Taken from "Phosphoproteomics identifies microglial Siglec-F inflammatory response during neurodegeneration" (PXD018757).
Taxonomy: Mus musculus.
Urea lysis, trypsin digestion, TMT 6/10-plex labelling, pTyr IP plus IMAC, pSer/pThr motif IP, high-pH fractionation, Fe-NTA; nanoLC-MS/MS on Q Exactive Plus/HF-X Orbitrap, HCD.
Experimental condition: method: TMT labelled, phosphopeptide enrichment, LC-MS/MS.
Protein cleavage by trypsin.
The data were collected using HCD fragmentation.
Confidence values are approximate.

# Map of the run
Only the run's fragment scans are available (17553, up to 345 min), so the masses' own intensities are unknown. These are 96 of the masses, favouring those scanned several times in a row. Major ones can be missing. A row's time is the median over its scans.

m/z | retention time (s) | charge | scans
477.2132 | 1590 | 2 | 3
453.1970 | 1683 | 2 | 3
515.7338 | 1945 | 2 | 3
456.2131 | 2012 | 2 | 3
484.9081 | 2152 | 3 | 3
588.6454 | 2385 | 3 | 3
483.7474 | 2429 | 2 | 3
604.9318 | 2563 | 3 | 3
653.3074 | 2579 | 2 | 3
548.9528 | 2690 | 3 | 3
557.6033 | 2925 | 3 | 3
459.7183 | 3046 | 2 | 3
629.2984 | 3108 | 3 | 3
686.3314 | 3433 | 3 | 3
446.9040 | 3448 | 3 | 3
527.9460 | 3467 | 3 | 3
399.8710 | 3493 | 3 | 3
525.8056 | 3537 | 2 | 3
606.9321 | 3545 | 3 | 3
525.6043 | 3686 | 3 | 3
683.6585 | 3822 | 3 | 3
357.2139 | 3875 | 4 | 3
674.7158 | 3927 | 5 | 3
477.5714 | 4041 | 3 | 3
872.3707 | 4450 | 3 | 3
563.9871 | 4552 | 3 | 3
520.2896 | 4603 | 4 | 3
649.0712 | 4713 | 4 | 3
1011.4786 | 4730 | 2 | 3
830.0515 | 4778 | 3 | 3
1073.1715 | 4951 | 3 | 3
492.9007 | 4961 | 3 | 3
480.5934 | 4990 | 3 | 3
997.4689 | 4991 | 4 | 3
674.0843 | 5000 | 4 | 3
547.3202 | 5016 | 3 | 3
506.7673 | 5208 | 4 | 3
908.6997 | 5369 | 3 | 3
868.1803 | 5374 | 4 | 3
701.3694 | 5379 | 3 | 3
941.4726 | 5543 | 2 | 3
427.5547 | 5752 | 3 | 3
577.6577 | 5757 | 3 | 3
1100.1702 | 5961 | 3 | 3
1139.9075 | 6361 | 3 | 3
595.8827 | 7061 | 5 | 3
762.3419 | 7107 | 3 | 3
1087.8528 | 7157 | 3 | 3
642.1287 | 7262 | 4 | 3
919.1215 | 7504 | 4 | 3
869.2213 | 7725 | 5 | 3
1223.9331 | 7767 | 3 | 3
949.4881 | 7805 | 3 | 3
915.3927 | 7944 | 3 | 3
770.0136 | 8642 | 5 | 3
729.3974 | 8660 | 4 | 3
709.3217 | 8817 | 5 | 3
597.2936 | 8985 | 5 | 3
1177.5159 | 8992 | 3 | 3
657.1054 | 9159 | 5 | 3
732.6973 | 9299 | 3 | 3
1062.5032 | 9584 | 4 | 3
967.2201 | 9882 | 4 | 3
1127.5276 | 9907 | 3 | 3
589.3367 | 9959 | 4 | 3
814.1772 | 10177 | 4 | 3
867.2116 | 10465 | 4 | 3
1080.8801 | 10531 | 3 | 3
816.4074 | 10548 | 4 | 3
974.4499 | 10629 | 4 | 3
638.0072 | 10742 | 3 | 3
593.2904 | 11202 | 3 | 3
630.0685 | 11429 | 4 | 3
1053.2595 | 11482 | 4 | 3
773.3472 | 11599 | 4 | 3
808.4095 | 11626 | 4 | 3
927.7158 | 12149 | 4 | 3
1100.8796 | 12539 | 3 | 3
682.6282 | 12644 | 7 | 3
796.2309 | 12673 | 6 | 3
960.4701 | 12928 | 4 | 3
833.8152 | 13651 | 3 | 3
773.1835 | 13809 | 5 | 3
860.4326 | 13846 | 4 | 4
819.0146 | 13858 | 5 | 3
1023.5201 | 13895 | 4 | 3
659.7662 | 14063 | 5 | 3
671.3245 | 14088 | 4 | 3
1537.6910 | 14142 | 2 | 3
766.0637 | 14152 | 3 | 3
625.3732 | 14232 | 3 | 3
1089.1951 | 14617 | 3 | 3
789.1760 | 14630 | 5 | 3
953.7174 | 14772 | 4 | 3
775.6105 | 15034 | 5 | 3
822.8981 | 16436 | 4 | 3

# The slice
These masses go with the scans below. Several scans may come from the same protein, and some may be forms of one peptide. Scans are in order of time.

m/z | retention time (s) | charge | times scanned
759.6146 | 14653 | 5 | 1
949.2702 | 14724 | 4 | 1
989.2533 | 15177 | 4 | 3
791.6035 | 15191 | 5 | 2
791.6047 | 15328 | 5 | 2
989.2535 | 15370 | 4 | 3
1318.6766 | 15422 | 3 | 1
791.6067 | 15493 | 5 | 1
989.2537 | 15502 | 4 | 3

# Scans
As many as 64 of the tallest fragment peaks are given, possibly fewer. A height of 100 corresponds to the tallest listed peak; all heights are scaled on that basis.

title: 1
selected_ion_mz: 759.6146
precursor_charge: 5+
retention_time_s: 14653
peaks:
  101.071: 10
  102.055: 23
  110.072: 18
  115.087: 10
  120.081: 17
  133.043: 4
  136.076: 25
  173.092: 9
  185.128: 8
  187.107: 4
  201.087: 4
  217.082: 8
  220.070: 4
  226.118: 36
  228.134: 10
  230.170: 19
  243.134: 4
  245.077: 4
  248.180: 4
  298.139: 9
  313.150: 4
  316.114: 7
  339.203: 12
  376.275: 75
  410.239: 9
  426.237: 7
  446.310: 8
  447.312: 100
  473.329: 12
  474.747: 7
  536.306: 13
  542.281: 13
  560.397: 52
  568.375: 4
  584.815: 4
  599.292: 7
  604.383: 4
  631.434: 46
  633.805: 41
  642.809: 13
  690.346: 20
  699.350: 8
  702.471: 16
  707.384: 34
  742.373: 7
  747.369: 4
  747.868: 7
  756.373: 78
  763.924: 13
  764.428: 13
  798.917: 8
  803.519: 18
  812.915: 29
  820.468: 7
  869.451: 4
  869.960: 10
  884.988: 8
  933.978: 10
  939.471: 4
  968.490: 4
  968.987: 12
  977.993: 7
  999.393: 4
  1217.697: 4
Peptide call: [TMT6plex]-RLSNVSS[Phospho]SGSINLLESPQLATLAEDVTAALAK[TMT6plex]
Posterior probability: 0.30
Could also be: [TMT6plex]-RLSNVSSS[Phospho]GSINLLESPQLATLAEDVTAALAK[TMT6plex] (prob. 0.25); [TMT6plex]-RLSNVS[Phospho]SSGSINLLESPQLATLAEDVTAALAK[TMT6plex] (prob. 0.20); [TMT6plex]-RLSNVSSSGS[Phospho]INLLESPQLATLAEDVTAALAK[TMT6plex] (prob. 0.05)
Protein: Microtubule-associated protein 2 (Map2, P20357)
Explained peaks (best match):
101.071 → Q immonium
102.055 → E immonium
173.092 → internal-AT
185.128 → internal-LA
187.107 → internal-VS
201.087 → internal-AE
217.082 → internal-ES
226.118 → internal-PQ
228.134 → internal-IN
230.170 → tag ion
243.134 → internal-LE
245.077 → internal-ED
313.150 → internal-SPQ
316.114 → internal-AED
339.203 → internal-PQL
376.275 → y1
410.239 → internal-PQLA
426.237 → internal-SPQL
447.312 → y2
560.397 → y3
568.375 → b3-H2O
599.292 → b9++
631.434 → y4
633.805 → b10-H2O++
642.809 → b10++
690.346 → b11-H2O++
699.350 → b11++
702.471 → y5
707.384 → b12-H3PO4++
747.369 → b12-H2O++
747.868 → b12-H2O++ isotope
756.373 → b12++
763.924 → b13-H3PO4++
764.428 → b13-H3PO4++ isotope
803.519 → y6
812.915 → b13++
820.468 → b14-H3PO4++
869.451 → b14++
884.988 → b15-H3PO4++
933.978 → b15++
968.490 → b16-H2O++
968.987 → b16-NH3++
1217.697 → y10

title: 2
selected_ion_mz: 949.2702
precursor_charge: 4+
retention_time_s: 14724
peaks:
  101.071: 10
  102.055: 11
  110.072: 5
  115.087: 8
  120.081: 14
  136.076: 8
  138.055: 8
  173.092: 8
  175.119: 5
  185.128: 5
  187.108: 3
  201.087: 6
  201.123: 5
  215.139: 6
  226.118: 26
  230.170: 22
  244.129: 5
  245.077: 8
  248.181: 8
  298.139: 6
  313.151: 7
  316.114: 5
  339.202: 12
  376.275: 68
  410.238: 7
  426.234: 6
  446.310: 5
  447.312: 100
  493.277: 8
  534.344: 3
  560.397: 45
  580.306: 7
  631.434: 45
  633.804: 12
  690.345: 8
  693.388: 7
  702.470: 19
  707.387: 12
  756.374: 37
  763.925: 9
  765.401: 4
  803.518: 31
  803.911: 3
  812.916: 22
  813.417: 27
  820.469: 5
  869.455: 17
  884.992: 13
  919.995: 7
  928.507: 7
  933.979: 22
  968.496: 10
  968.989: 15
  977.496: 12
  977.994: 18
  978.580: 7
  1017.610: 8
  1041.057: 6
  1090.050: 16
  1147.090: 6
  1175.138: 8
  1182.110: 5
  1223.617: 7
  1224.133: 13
Peptide call: [TMT6plex]-RLSNVSSSGS[Phospho]INLLESPQLATLAEDVTAALAK[TMT6plex]
Posterior probability: 0.30
Could also be: [TMT6plex]-RLSNVSSS[Phospho]GSINLLESPQLATLAEDVTAALAK[TMT6plex] (prob. 0.20); [TMT6plex]-RLSNVSS[Phospho]SGSINLLESPQLATLAEDVTAALAK[TMT6plex] (prob. 0.20); [TMT6plex]-RLSNVS[Phospho]SSGSINLLESPQLATLAEDVTAALAK[TMT6plex] (prob. 0.15)
Protein: Microtubule-associated protein 2 (Map2, P20357)
Explained peaks (best match):
101.071 → Q immonium
102.055 → E immonium
173.092 → internal-AT
185.128 → internal-LA
187.108 → internal-VS
201.087 → internal-AE
201.123 → internal-LS
215.139 → internal-TL
226.118 → internal-PQ
230.170 → tag ion
244.129 → internal-TAA
245.077 → internal-ED
313.151 → internal-SPQ
316.114 → internal-AED
339.202 → internal-PQL
376.275 → y1
410.238 → internal-PQLA
426.234 → internal-SPQL
447.312 → y2
560.397 → y3
631.434 → y4
633.804 → b10-H2O++
690.345 → b11-H2O++
702.470 → y5
707.387 → b12-H3PO4++
756.374 → b12++
763.925 → b13-H3PO4++
803.518 → y6
803.911 → b13-H2O++
812.916 → b13++
813.417 → b13++ isotope
820.469 → b14-H3PO4++
869.455 → b14++
884.992 → b15-H3PO4++
928.507 → b16-H3PO4++
933.979 → b15++
968.496 → b16-H2O++
968.989 → b16-NH3++
977.496 → b16++
977.994 → b16++ isotope
1017.610 → y8
1041.057 → b18-H3PO4++
1090.050 → b18++
1182.110 → b20++

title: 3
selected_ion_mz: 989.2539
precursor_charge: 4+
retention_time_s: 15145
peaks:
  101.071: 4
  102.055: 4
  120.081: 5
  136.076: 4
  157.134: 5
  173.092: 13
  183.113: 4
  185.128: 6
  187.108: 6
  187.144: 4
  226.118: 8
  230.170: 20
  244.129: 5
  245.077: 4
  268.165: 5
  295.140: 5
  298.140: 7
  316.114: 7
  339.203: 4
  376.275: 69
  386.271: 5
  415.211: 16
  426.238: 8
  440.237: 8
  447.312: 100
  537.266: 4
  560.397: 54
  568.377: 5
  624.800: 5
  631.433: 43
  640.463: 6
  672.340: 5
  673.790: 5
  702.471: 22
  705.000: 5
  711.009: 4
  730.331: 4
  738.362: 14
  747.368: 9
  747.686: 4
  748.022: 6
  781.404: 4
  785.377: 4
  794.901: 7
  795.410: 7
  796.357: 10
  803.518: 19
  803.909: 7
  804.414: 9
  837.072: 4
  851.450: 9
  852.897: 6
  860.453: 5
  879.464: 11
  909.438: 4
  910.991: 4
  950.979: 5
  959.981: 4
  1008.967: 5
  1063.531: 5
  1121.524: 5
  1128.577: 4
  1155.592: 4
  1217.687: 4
Peptide call: [TMT6plex]-RLS[Phospho]NVSS[Phospho]SGSINLLES[Phospho]PQLATLAEDVTAALAK[TMT6plex]
Posterior probability: 0.20
Could also be: [TMT6plex]-RLS[Phospho]NVS[Phospho]SSGSINLLES[Phospho]PQLATLAEDVTAALAK[TMT6plex] (prob. 0.20); [TMT6plex]-RLS[Phospho]NVSSSGS[Phospho]INLLES[Phospho]PQLATLAEDVTAALAK[TMT6plex] (prob. 0.15); [TMT6plex]-RLS[Phospho]NVSSS[Phospho]GSINLLES[Phospho]PQLATLAEDVTAALAK[TMT6plex] (prob. 0.15)
Protein: Microtubule-associated protein 2 (Map2, P20357), if the peptide is right
Explained peaks (best match):
101.071 → Q immonium
102.055 → E immonium
157.134 → internal-LA-CO
173.092 → internal-AT
185.128 → internal-LA
187.108 → internal-VS
226.118 → internal-PQ
230.170 → tag ion
244.129 → internal-TAA
245.077 → internal-ED
316.114 → internal-AED
339.203 → internal-PQL
376.275 → y1
386.271 → b1
440.237 → b5++
447.312 → y2
560.397 → y3
568.377 → b3-H3PO4
631.433 → y4
673.790 → b10-H2O++
702.471 → y5
730.331 → b11-H2O++
747.368 → b12-H3PO4++
796.357 → b12++
803.518 → y6
803.909 → b13-H3PO4++
804.414 → b13-H3PO4++ isotope
852.897 → b13++
860.453 → b14-H3PO4++
879.464 → b5
909.438 → b14++
1217.687 → y10

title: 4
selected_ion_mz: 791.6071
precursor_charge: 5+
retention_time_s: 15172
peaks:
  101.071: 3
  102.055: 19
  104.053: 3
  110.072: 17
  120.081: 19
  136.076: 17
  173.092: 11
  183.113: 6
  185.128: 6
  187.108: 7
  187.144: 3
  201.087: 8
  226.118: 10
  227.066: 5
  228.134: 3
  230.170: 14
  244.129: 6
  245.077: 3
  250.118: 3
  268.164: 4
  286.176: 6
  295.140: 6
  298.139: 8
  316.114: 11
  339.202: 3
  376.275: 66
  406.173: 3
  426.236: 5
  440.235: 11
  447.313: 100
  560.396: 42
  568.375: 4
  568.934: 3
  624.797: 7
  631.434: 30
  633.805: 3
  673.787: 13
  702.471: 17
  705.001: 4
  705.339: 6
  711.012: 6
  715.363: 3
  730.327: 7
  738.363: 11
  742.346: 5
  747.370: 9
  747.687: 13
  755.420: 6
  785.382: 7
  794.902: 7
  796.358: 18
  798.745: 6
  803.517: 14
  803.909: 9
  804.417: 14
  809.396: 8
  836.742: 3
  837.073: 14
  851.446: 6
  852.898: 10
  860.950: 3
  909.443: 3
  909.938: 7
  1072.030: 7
Peptide call: [TMT6plex]-RLS[Phospho]NVSSS[Phospho]GSINLLES[Phospho]PQLATLAEDVTAALAK[TMT6plex]
Posterior probability: 0.15
Could also be: [TMT6plex]-RLS[Phospho]NVSS[Phospho]SGSINLLES[Phospho]PQLATLAEDVTAALAK[TMT6plex] (prob. 0.15); [TMT6plex]-RLS[Phospho]NVS[Phospho]SSGSINLLES[Phospho]PQLATLAEDVTAALAK[TMT6plex] (prob. 0.15); [TMT6plex]-RLS[Phospho]NVSSSGS[Phospho]INLLES[Phospho]PQLATLAEDVTAALAK[TMT6plex] (prob. 0.10)
Protein: Microtubule-associated protein 2 (Map2, P20357), if the peptide is right
Explained peaks (best match):
101.071 → Q immonium
102.055 → E immonium
173.092 → internal-AT
185.128 → internal-LA
187.108 → internal-VS
201.087 → internal-AE
226.118 → internal-PQ
227.066 → internal-ED-H2O
228.134 → internal-IN
230.170 → tag ion
244.129 → internal-TAA
245.077 → internal-ED
268.164 → internal-LAT-H2O
286.176 → internal-LAT
316.114 → internal-AED
339.202 → internal-PQL
376.275 → y1
440.235 → b5++
447.313 → y2
560.396 → y3
568.375 → b3-H3PO4
631.434 → y4
633.805 → b10-H3PO4++
673.787 → b10-H2O++
702.471 → y5
730.327 → b11-H2O++
747.370 → b12-H3PO4++
796.358 → b12++
803.517 → y6
803.909 → b13-H3PO4++
804.417 → b13-H3PO4++ isotope
852.898 → b13++
909.443 → b14++
909.938 → b14++ isotope

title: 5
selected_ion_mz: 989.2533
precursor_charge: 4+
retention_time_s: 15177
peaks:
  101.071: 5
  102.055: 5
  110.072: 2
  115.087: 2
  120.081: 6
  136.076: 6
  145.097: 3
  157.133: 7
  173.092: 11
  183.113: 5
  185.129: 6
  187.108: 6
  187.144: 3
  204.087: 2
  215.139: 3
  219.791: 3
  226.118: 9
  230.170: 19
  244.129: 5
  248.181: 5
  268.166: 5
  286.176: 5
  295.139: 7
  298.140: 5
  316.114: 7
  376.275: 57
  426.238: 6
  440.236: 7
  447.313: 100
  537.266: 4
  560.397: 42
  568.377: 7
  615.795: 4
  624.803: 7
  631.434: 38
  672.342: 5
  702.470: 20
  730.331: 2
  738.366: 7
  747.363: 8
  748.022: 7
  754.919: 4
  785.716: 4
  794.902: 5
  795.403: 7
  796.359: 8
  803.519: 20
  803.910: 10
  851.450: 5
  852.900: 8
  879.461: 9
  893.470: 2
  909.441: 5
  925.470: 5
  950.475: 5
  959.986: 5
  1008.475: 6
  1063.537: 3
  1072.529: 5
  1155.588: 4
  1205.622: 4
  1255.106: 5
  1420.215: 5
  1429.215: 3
Peptide call: [TMT6plex]-RLS[Phospho]NVSS[Phospho]SGSINLLES[Phospho]PQLATLAEDVTAALAK[TMT6plex]
Posterior probability: 0.25
Could also be: [TMT6plex]-RLS[Phospho]NVS[Phospho]SSGSINLLES[Phospho]PQLATLAEDVTAALAK[TMT6plex] (prob. 0.20); [TMT6plex]-RLS[Phospho]NVSSSGS[Phospho]INLLES[Phospho]PQLATLAEDVTAALAK[TMT6plex] (prob. 0.20); [TMT6plex]-RLS[Phospho]NVSSS[Phospho]GSINLLES[Phospho]PQLATLAEDVTAALAK[TMT6plex] (prob. 0.20)
Protein: Microtubule-associated protein 2 (Map2, P20357), if the peptide is right
Explained peaks (best match):
101.071 → Q immonium
102.055 → E immonium
145.097 → internal-AT-CO
157.133 → internal-LA-CO
173.092 → internal-AT
185.129 → internal-LA
187.108 → internal-VS
187.144 → internal-TL-CO
215.139 → internal-TL
226.118 → internal-PQ
230.170 → tag ion
244.129 → internal-TAA
268.166 → internal-LAT-H2O
286.176 → internal-LAT
316.114 → internal-AED
376.275 → y1
440.236 → b5++
447.313 → y2
560.397 → y3
568.377 → b3-H3PO4
631.434 → y4
702.470 → y5
730.331 → b11-H2O++
747.363 → b12-H3PO4++
796.359 → b12++
803.519 → y6
803.910 → b13-H3PO4++
852.900 → b13++
879.461 → b5
909.441 → b14++
1008.475 → b16-H3PO4++

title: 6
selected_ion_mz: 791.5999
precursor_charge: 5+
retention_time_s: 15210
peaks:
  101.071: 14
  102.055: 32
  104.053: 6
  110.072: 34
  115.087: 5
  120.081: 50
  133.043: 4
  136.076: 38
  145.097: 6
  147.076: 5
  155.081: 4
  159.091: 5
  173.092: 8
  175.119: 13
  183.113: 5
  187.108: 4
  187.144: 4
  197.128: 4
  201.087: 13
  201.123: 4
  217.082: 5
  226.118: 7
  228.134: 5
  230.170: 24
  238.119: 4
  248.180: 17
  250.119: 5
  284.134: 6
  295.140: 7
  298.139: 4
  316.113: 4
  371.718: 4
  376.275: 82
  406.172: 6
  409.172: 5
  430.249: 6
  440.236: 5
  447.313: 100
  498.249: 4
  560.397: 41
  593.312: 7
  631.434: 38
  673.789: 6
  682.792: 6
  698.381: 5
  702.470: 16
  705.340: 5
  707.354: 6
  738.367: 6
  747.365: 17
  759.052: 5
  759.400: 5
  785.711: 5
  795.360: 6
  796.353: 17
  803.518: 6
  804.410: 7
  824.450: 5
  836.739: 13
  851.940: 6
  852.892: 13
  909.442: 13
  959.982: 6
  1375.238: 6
Peptide call: [TMT6plex]-RLS[Phospho]NVS[Phospho]SSGSINLLES[Phospho]PQLATLAEDVTAALAK[TMT6plex]
Posterior probability: 0.15
Could also be: [TMT6plex]-RLS[Phospho]NVSS[Phospho]SGSINLLES[Phospho]PQLATLAEDVTAALAK[TMT6plex] (prob. 0.10); [TMT6plex]-RLS[Phospho]NVSSS[Phospho]GSINLLES[Phospho]PQLATLAEDVTAALAK[TMT6plex] (prob. 0.10); [TMT6plex]-RLS[Phospho]NVSSSGS[Phospho]INLLES[Phospho]PQLATLAEDVTAALAK[TMT6plex] (prob. 0.10)
Protein: Microtubule-associated protein 2 (Map2, P20357), if the peptide is right
Explained peaks (best match):
101.071 → Q immonium
102.055 → E immonium
145.097 → internal-AT-CO
155.081 → internal-AT-H2O
173.092 → internal-AT
183.113 → internal-SI-H2O
201.087 → internal-AE
201.123 → internal-SI
226.118 → internal-PQ
228.134 → internal-IN
230.170 → tag ion
316.113 → internal-AED
376.275 → y1
440.236 → b5++
447.313 → y2
560.397 → y3
631.434 → y4
673.789 → b10-H2O++
682.792 → b10++
702.470 → y5
747.365 → b12-H3PO4++
796.353 → b12++
803.518 → y6
852.892 → b13++
909.442 → b14++

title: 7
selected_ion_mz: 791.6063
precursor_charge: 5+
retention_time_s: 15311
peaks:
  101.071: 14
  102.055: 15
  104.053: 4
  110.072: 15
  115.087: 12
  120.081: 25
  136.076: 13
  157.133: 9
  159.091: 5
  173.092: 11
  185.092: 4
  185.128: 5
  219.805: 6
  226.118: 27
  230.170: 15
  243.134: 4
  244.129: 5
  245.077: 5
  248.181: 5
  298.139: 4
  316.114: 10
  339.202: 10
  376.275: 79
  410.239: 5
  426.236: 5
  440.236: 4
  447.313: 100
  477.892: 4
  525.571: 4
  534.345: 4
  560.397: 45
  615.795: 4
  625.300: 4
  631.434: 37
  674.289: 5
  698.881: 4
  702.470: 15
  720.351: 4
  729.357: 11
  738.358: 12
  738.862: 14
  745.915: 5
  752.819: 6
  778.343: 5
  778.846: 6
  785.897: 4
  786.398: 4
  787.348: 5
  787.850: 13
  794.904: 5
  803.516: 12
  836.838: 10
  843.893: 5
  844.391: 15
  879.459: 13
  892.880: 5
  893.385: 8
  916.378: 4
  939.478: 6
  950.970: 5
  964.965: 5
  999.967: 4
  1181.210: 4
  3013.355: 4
Peptide call: [TMT6plex]-RLS[Phospho]NVSS[Phospho]SGS[Phospho]INLLESPQLATLAEDVTAALAK[TMT6plex]
Posterior probability: 0.20
Could also be: [TMT6plex]-RLS[Phospho]NVSSS[Phospho]GS[Phospho]INLLESPQLATLAEDVTAALAK[TMT6plex] (prob. 0.15); [TMT6plex]-RLS[Phospho]NVS[Phospho]SSGS[Phospho]INLLESPQLATLAEDVTAALAK[TMT6plex] (prob. 0.15); [TMT6plex]-RLS[Phospho]NVSS[Phospho]S[Phospho]GSINLLESPQLATLAEDVTAALAK[TMT6plex] (prob. 0.15)
Protein: Microtubule-associated protein 2 (Map2, P20357), if the peptide is right
Explained peaks (best match):
101.071 → Q immonium
102.055 → E immonium
157.133 → internal-LA-CO
173.092 → internal-AT
185.092 → internal-SP
185.128 → internal-LA
226.118 → internal-PQ
230.170 → tag ion
243.134 → internal-LE
244.129 → internal-TAA
245.077 → internal-ED
316.114 → internal-AED
339.202 → internal-PQL
376.275 → y1
410.239 → internal-PQLA
426.236 → internal-SPQL
440.236 → b5++
447.313 → y2
560.397 → y3
631.434 → y4
702.470 → y5
787.348 → b12-H3PO4++
803.516 → y6
843.893 → b13-H3PO4++
879.459 → b5
892.880 → b13++
893.385 → b13++ isotope
964.965 → b15-H3PO4++

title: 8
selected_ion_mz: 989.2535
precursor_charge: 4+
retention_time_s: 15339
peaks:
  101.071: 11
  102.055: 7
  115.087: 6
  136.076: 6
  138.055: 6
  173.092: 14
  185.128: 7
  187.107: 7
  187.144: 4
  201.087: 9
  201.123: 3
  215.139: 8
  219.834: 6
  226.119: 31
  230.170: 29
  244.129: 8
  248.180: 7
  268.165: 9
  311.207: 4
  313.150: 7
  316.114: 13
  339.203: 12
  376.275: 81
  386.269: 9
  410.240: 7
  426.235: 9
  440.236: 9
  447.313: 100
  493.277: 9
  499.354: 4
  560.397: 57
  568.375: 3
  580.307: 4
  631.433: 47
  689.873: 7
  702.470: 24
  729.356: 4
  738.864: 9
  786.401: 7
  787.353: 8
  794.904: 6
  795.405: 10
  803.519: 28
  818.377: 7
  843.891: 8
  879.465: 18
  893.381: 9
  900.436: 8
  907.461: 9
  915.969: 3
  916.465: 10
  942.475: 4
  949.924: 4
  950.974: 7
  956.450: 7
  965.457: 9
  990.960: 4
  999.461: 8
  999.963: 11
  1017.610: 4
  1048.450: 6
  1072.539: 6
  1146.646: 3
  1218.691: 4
Peptide call: [TMT6plex]-RLS[Phospho]NVSS[Phospho]SGS[Phospho]INLLESPQLATLAEDVTAALAK[TMT6plex]
Posterior probability: 0.20
Could also be: [TMT6plex]-RLS[Phospho]NVSSS[Phospho]GS[Phospho]INLLESPQLATLAEDVTAALAK[TMT6plex] (prob. 0.15); [TMT6plex]-RLS[Phospho]NVS[Phospho]SSGS[Phospho]INLLESPQLATLAEDVTAALAK[TMT6plex] (prob. 0.15); [TMT6plex]-RLS[Phospho]NVSS[Phospho]S[Phospho]GSINLLESPQLATLAEDVTAALAK[TMT6plex] (prob. 0.15)
Protein: Microtubule-associated protein 2 (Map2, P20357), if the peptide is right
Explained peaks (best match):
101.071 → Q immonium
102.055 → E immonium
173.092 → internal-AT
185.128 → internal-LA
187.107 → internal-VS
187.144 → internal-TL-CO
201.087 → internal-AE
201.123 → internal-VT
215.139 → internal-TL
226.119 → internal-PQ
230.170 → tag ion
244.129 → internal-TAA
313.150 → internal-SPQ
316.114 → internal-AED
339.203 → internal-PQL
376.275 → y1
386.269 → b1
410.240 → internal-PQLA
426.235 → internal-SPQL
440.236 → b5++
447.313 → y2
499.354 → b2
560.397 → y3
568.375 → b3-H3PO4
631.433 → y4
702.470 → y5
787.353 → b12-H3PO4++
803.519 → y6
843.891 → b13-H3PO4++
879.465 → b5
900.436 → b14-H3PO4++
1017.610 → y8
1048.450 → b16-H2O++
1146.646 → y9

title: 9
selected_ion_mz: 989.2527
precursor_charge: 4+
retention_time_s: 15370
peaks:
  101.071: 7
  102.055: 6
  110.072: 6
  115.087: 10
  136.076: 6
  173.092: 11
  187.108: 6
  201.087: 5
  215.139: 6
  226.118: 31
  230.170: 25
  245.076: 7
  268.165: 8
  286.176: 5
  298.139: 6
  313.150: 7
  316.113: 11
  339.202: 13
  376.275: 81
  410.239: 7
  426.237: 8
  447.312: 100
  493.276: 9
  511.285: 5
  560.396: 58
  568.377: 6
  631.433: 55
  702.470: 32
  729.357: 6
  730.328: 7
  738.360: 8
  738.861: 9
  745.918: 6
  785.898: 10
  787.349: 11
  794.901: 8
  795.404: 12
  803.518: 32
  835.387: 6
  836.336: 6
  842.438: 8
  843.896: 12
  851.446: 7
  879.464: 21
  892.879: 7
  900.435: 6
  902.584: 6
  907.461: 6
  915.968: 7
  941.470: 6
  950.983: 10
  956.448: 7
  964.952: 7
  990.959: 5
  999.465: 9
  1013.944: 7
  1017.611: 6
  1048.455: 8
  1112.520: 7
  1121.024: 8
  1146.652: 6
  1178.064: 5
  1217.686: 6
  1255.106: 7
Peptide call: [TMT6plex]-RLS[Phospho]NVSS[Phospho]S[Phospho]GSINLLESPQLATLAEDVTAALAK[TMT6plex]
Posterior probability: 0.15
Could also be: [TMT6plex]-RLS[Phospho]NVSS[Phospho]SGS[Phospho]INLLESPQLATLAEDVTAALAK[TMT6plex] (prob. 0.15); [TMT6plex]-RLS[Phospho]NVSSS[Phospho]GS[Phospho]INLLESPQLATLAEDVTAALAK[TMT6plex] (prob. 0.15); [TMT6plex]-RLS[Phospho]NVS[Phospho]S[Phospho]SGSINLLESPQLATLAEDVTAALAK[TMT6plex] (prob. 0.15)
Protein: Microtubule-associated protein 2 (Map2, P20357), if the peptide is right
Explained peaks (best match):
101.071 → Q immonium
102.055 → E immonium
173.092 → internal-AT
187.108 → internal-VS
201.087 → internal-AE
215.139 → internal-TL
226.118 → internal-PQ
230.170 → tag ion
245.076 → internal-ED
268.165 → internal-LAT-H2O
286.176 → internal-LAT
313.150 → internal-SPQ
316.113 → internal-AED
339.202 → internal-PQL
376.275 → y1
410.239 → internal-PQLA
426.237 → internal-SPQL
447.312 → y2
511.285 → internal-PQLAT
560.396 → y3
568.377 → b3-H3PO4
631.433 → y4
702.470 → y5
730.328 → b11-H3PO4++
787.349 → b12-H3PO4++
803.518 → y6
836.336 → b12++
843.896 → b13-H3PO4++
879.464 → b5
892.879 → b13++
900.435 → b14-H3PO4++
902.584 → y7
964.952 → b15-H3PO4++
1013.944 → b15++
1017.611 → y8
1048.455 → b16-H2O++
1121.024 → b18-H3PO4++
1146.652 → y9
1217.686 → y10

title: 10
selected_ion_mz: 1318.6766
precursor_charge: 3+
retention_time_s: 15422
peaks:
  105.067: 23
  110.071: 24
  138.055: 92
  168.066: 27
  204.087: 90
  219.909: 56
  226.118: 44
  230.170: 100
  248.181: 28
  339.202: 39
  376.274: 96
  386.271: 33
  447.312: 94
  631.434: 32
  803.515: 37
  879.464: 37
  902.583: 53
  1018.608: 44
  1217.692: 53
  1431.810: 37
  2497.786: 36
Peptide call: [TMT6plex]-RLS[Phospho]NVSSS[Phospho]GSINLLES[Phospho]PQLATLAEDVTAALAK[TMT6plex]
Posterior probability: 0.15
Could also be: [TMT6plex]-RLS[Phospho]NVSS[Phospho]SGSINLLES[Phospho]PQLATLAEDVTAALAK[TMT6plex] (prob. 0.15); [TMT6plex]-RLS[Phospho]NVSSSGS[Phospho]INLLES[Phospho]PQLATLAEDVTAALAK[TMT6plex] (prob. 0.15); [TMT6plex]-RLS[Phospho]NVS[Phospho]SSGSINLLES[Phospho]PQLATLAEDVTAALAK[TMT6plex] (prob. 0.10)
Protein: Microtubule-associated protein 2 (Map2, P20357), if the peptide is right
Explained peaks (best match):
226.118 → internal-PQ
230.170 → tag ion
339.202 → internal-PQL
376.274 → y1
386.271 → b1
447.312 → y2
631.434 → y4
803.515 → y6
879.464 → b5
902.583 → y7
1217.692 → y10
1431.810 → y12

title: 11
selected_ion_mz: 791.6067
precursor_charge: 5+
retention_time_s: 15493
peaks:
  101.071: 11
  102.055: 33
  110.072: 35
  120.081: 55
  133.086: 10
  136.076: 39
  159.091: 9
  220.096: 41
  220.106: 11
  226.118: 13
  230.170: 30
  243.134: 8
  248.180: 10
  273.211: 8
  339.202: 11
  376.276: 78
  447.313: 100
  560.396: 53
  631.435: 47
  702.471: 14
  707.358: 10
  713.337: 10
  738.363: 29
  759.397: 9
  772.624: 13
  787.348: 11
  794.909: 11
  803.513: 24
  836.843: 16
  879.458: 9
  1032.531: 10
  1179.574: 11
Peptide call: unknown

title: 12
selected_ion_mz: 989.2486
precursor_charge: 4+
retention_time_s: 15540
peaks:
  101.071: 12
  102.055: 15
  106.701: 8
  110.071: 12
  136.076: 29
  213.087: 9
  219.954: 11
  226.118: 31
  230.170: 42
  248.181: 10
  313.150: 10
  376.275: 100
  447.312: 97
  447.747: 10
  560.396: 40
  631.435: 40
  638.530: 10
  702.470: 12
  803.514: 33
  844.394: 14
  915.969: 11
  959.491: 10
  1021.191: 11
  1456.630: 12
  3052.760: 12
Peptide call: no reliable match

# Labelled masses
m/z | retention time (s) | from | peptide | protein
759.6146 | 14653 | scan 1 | [TMT6plex]-RLSNVSS[Phospho]SGSINLLESPQLATLAEDVTAALAK[TMT6plex] (site uncertain) | Map2
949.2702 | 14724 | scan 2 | [TMT6plex]-RLSNVSSSGS[Phospho]INLLESPQLATLAEDVTAALAK[TMT6plex] (site uncertain) | Map2
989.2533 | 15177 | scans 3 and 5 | [TMT6plex]-RLS[Phospho]NVSS[Phospho]SGSINLLES[Phospho]PQLATLAEDVTAALAK[TMT6plex] (only a guess) | Map2, if the peptide is right
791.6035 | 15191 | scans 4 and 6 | [TMT6plex]-RLS[Phospho]NVSSS[Phospho]GSINLLES[Phospho]PQLATLAEDVTAALAK[TMT6plex] (only a guess) | Map2, if the peptide is right
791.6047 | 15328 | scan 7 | [TMT6plex]-RLS[Phospho]NVSS[Phospho]SGS[Phospho]INLLESPQLATLAEDVTAALAK[TMT6plex] (only a guess) | Map2, if the peptide is right
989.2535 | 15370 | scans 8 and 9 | [TMT6plex]-RLS[Phospho]NVSS[Phospho]SGS[Phospho]INLLESPQLATLAEDVTAALAK[TMT6plex] (only a guess) | Map2, if the peptide is right
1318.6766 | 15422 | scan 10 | [TMT6plex]-RLS[Phospho]NVSSS[Phospho]GSINLLES[Phospho]PQLATLAEDVTAALAK[TMT6plex] (only a guess) | Map2, if the peptide is right
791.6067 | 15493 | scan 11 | unknown | -
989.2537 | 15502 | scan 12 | unknown | -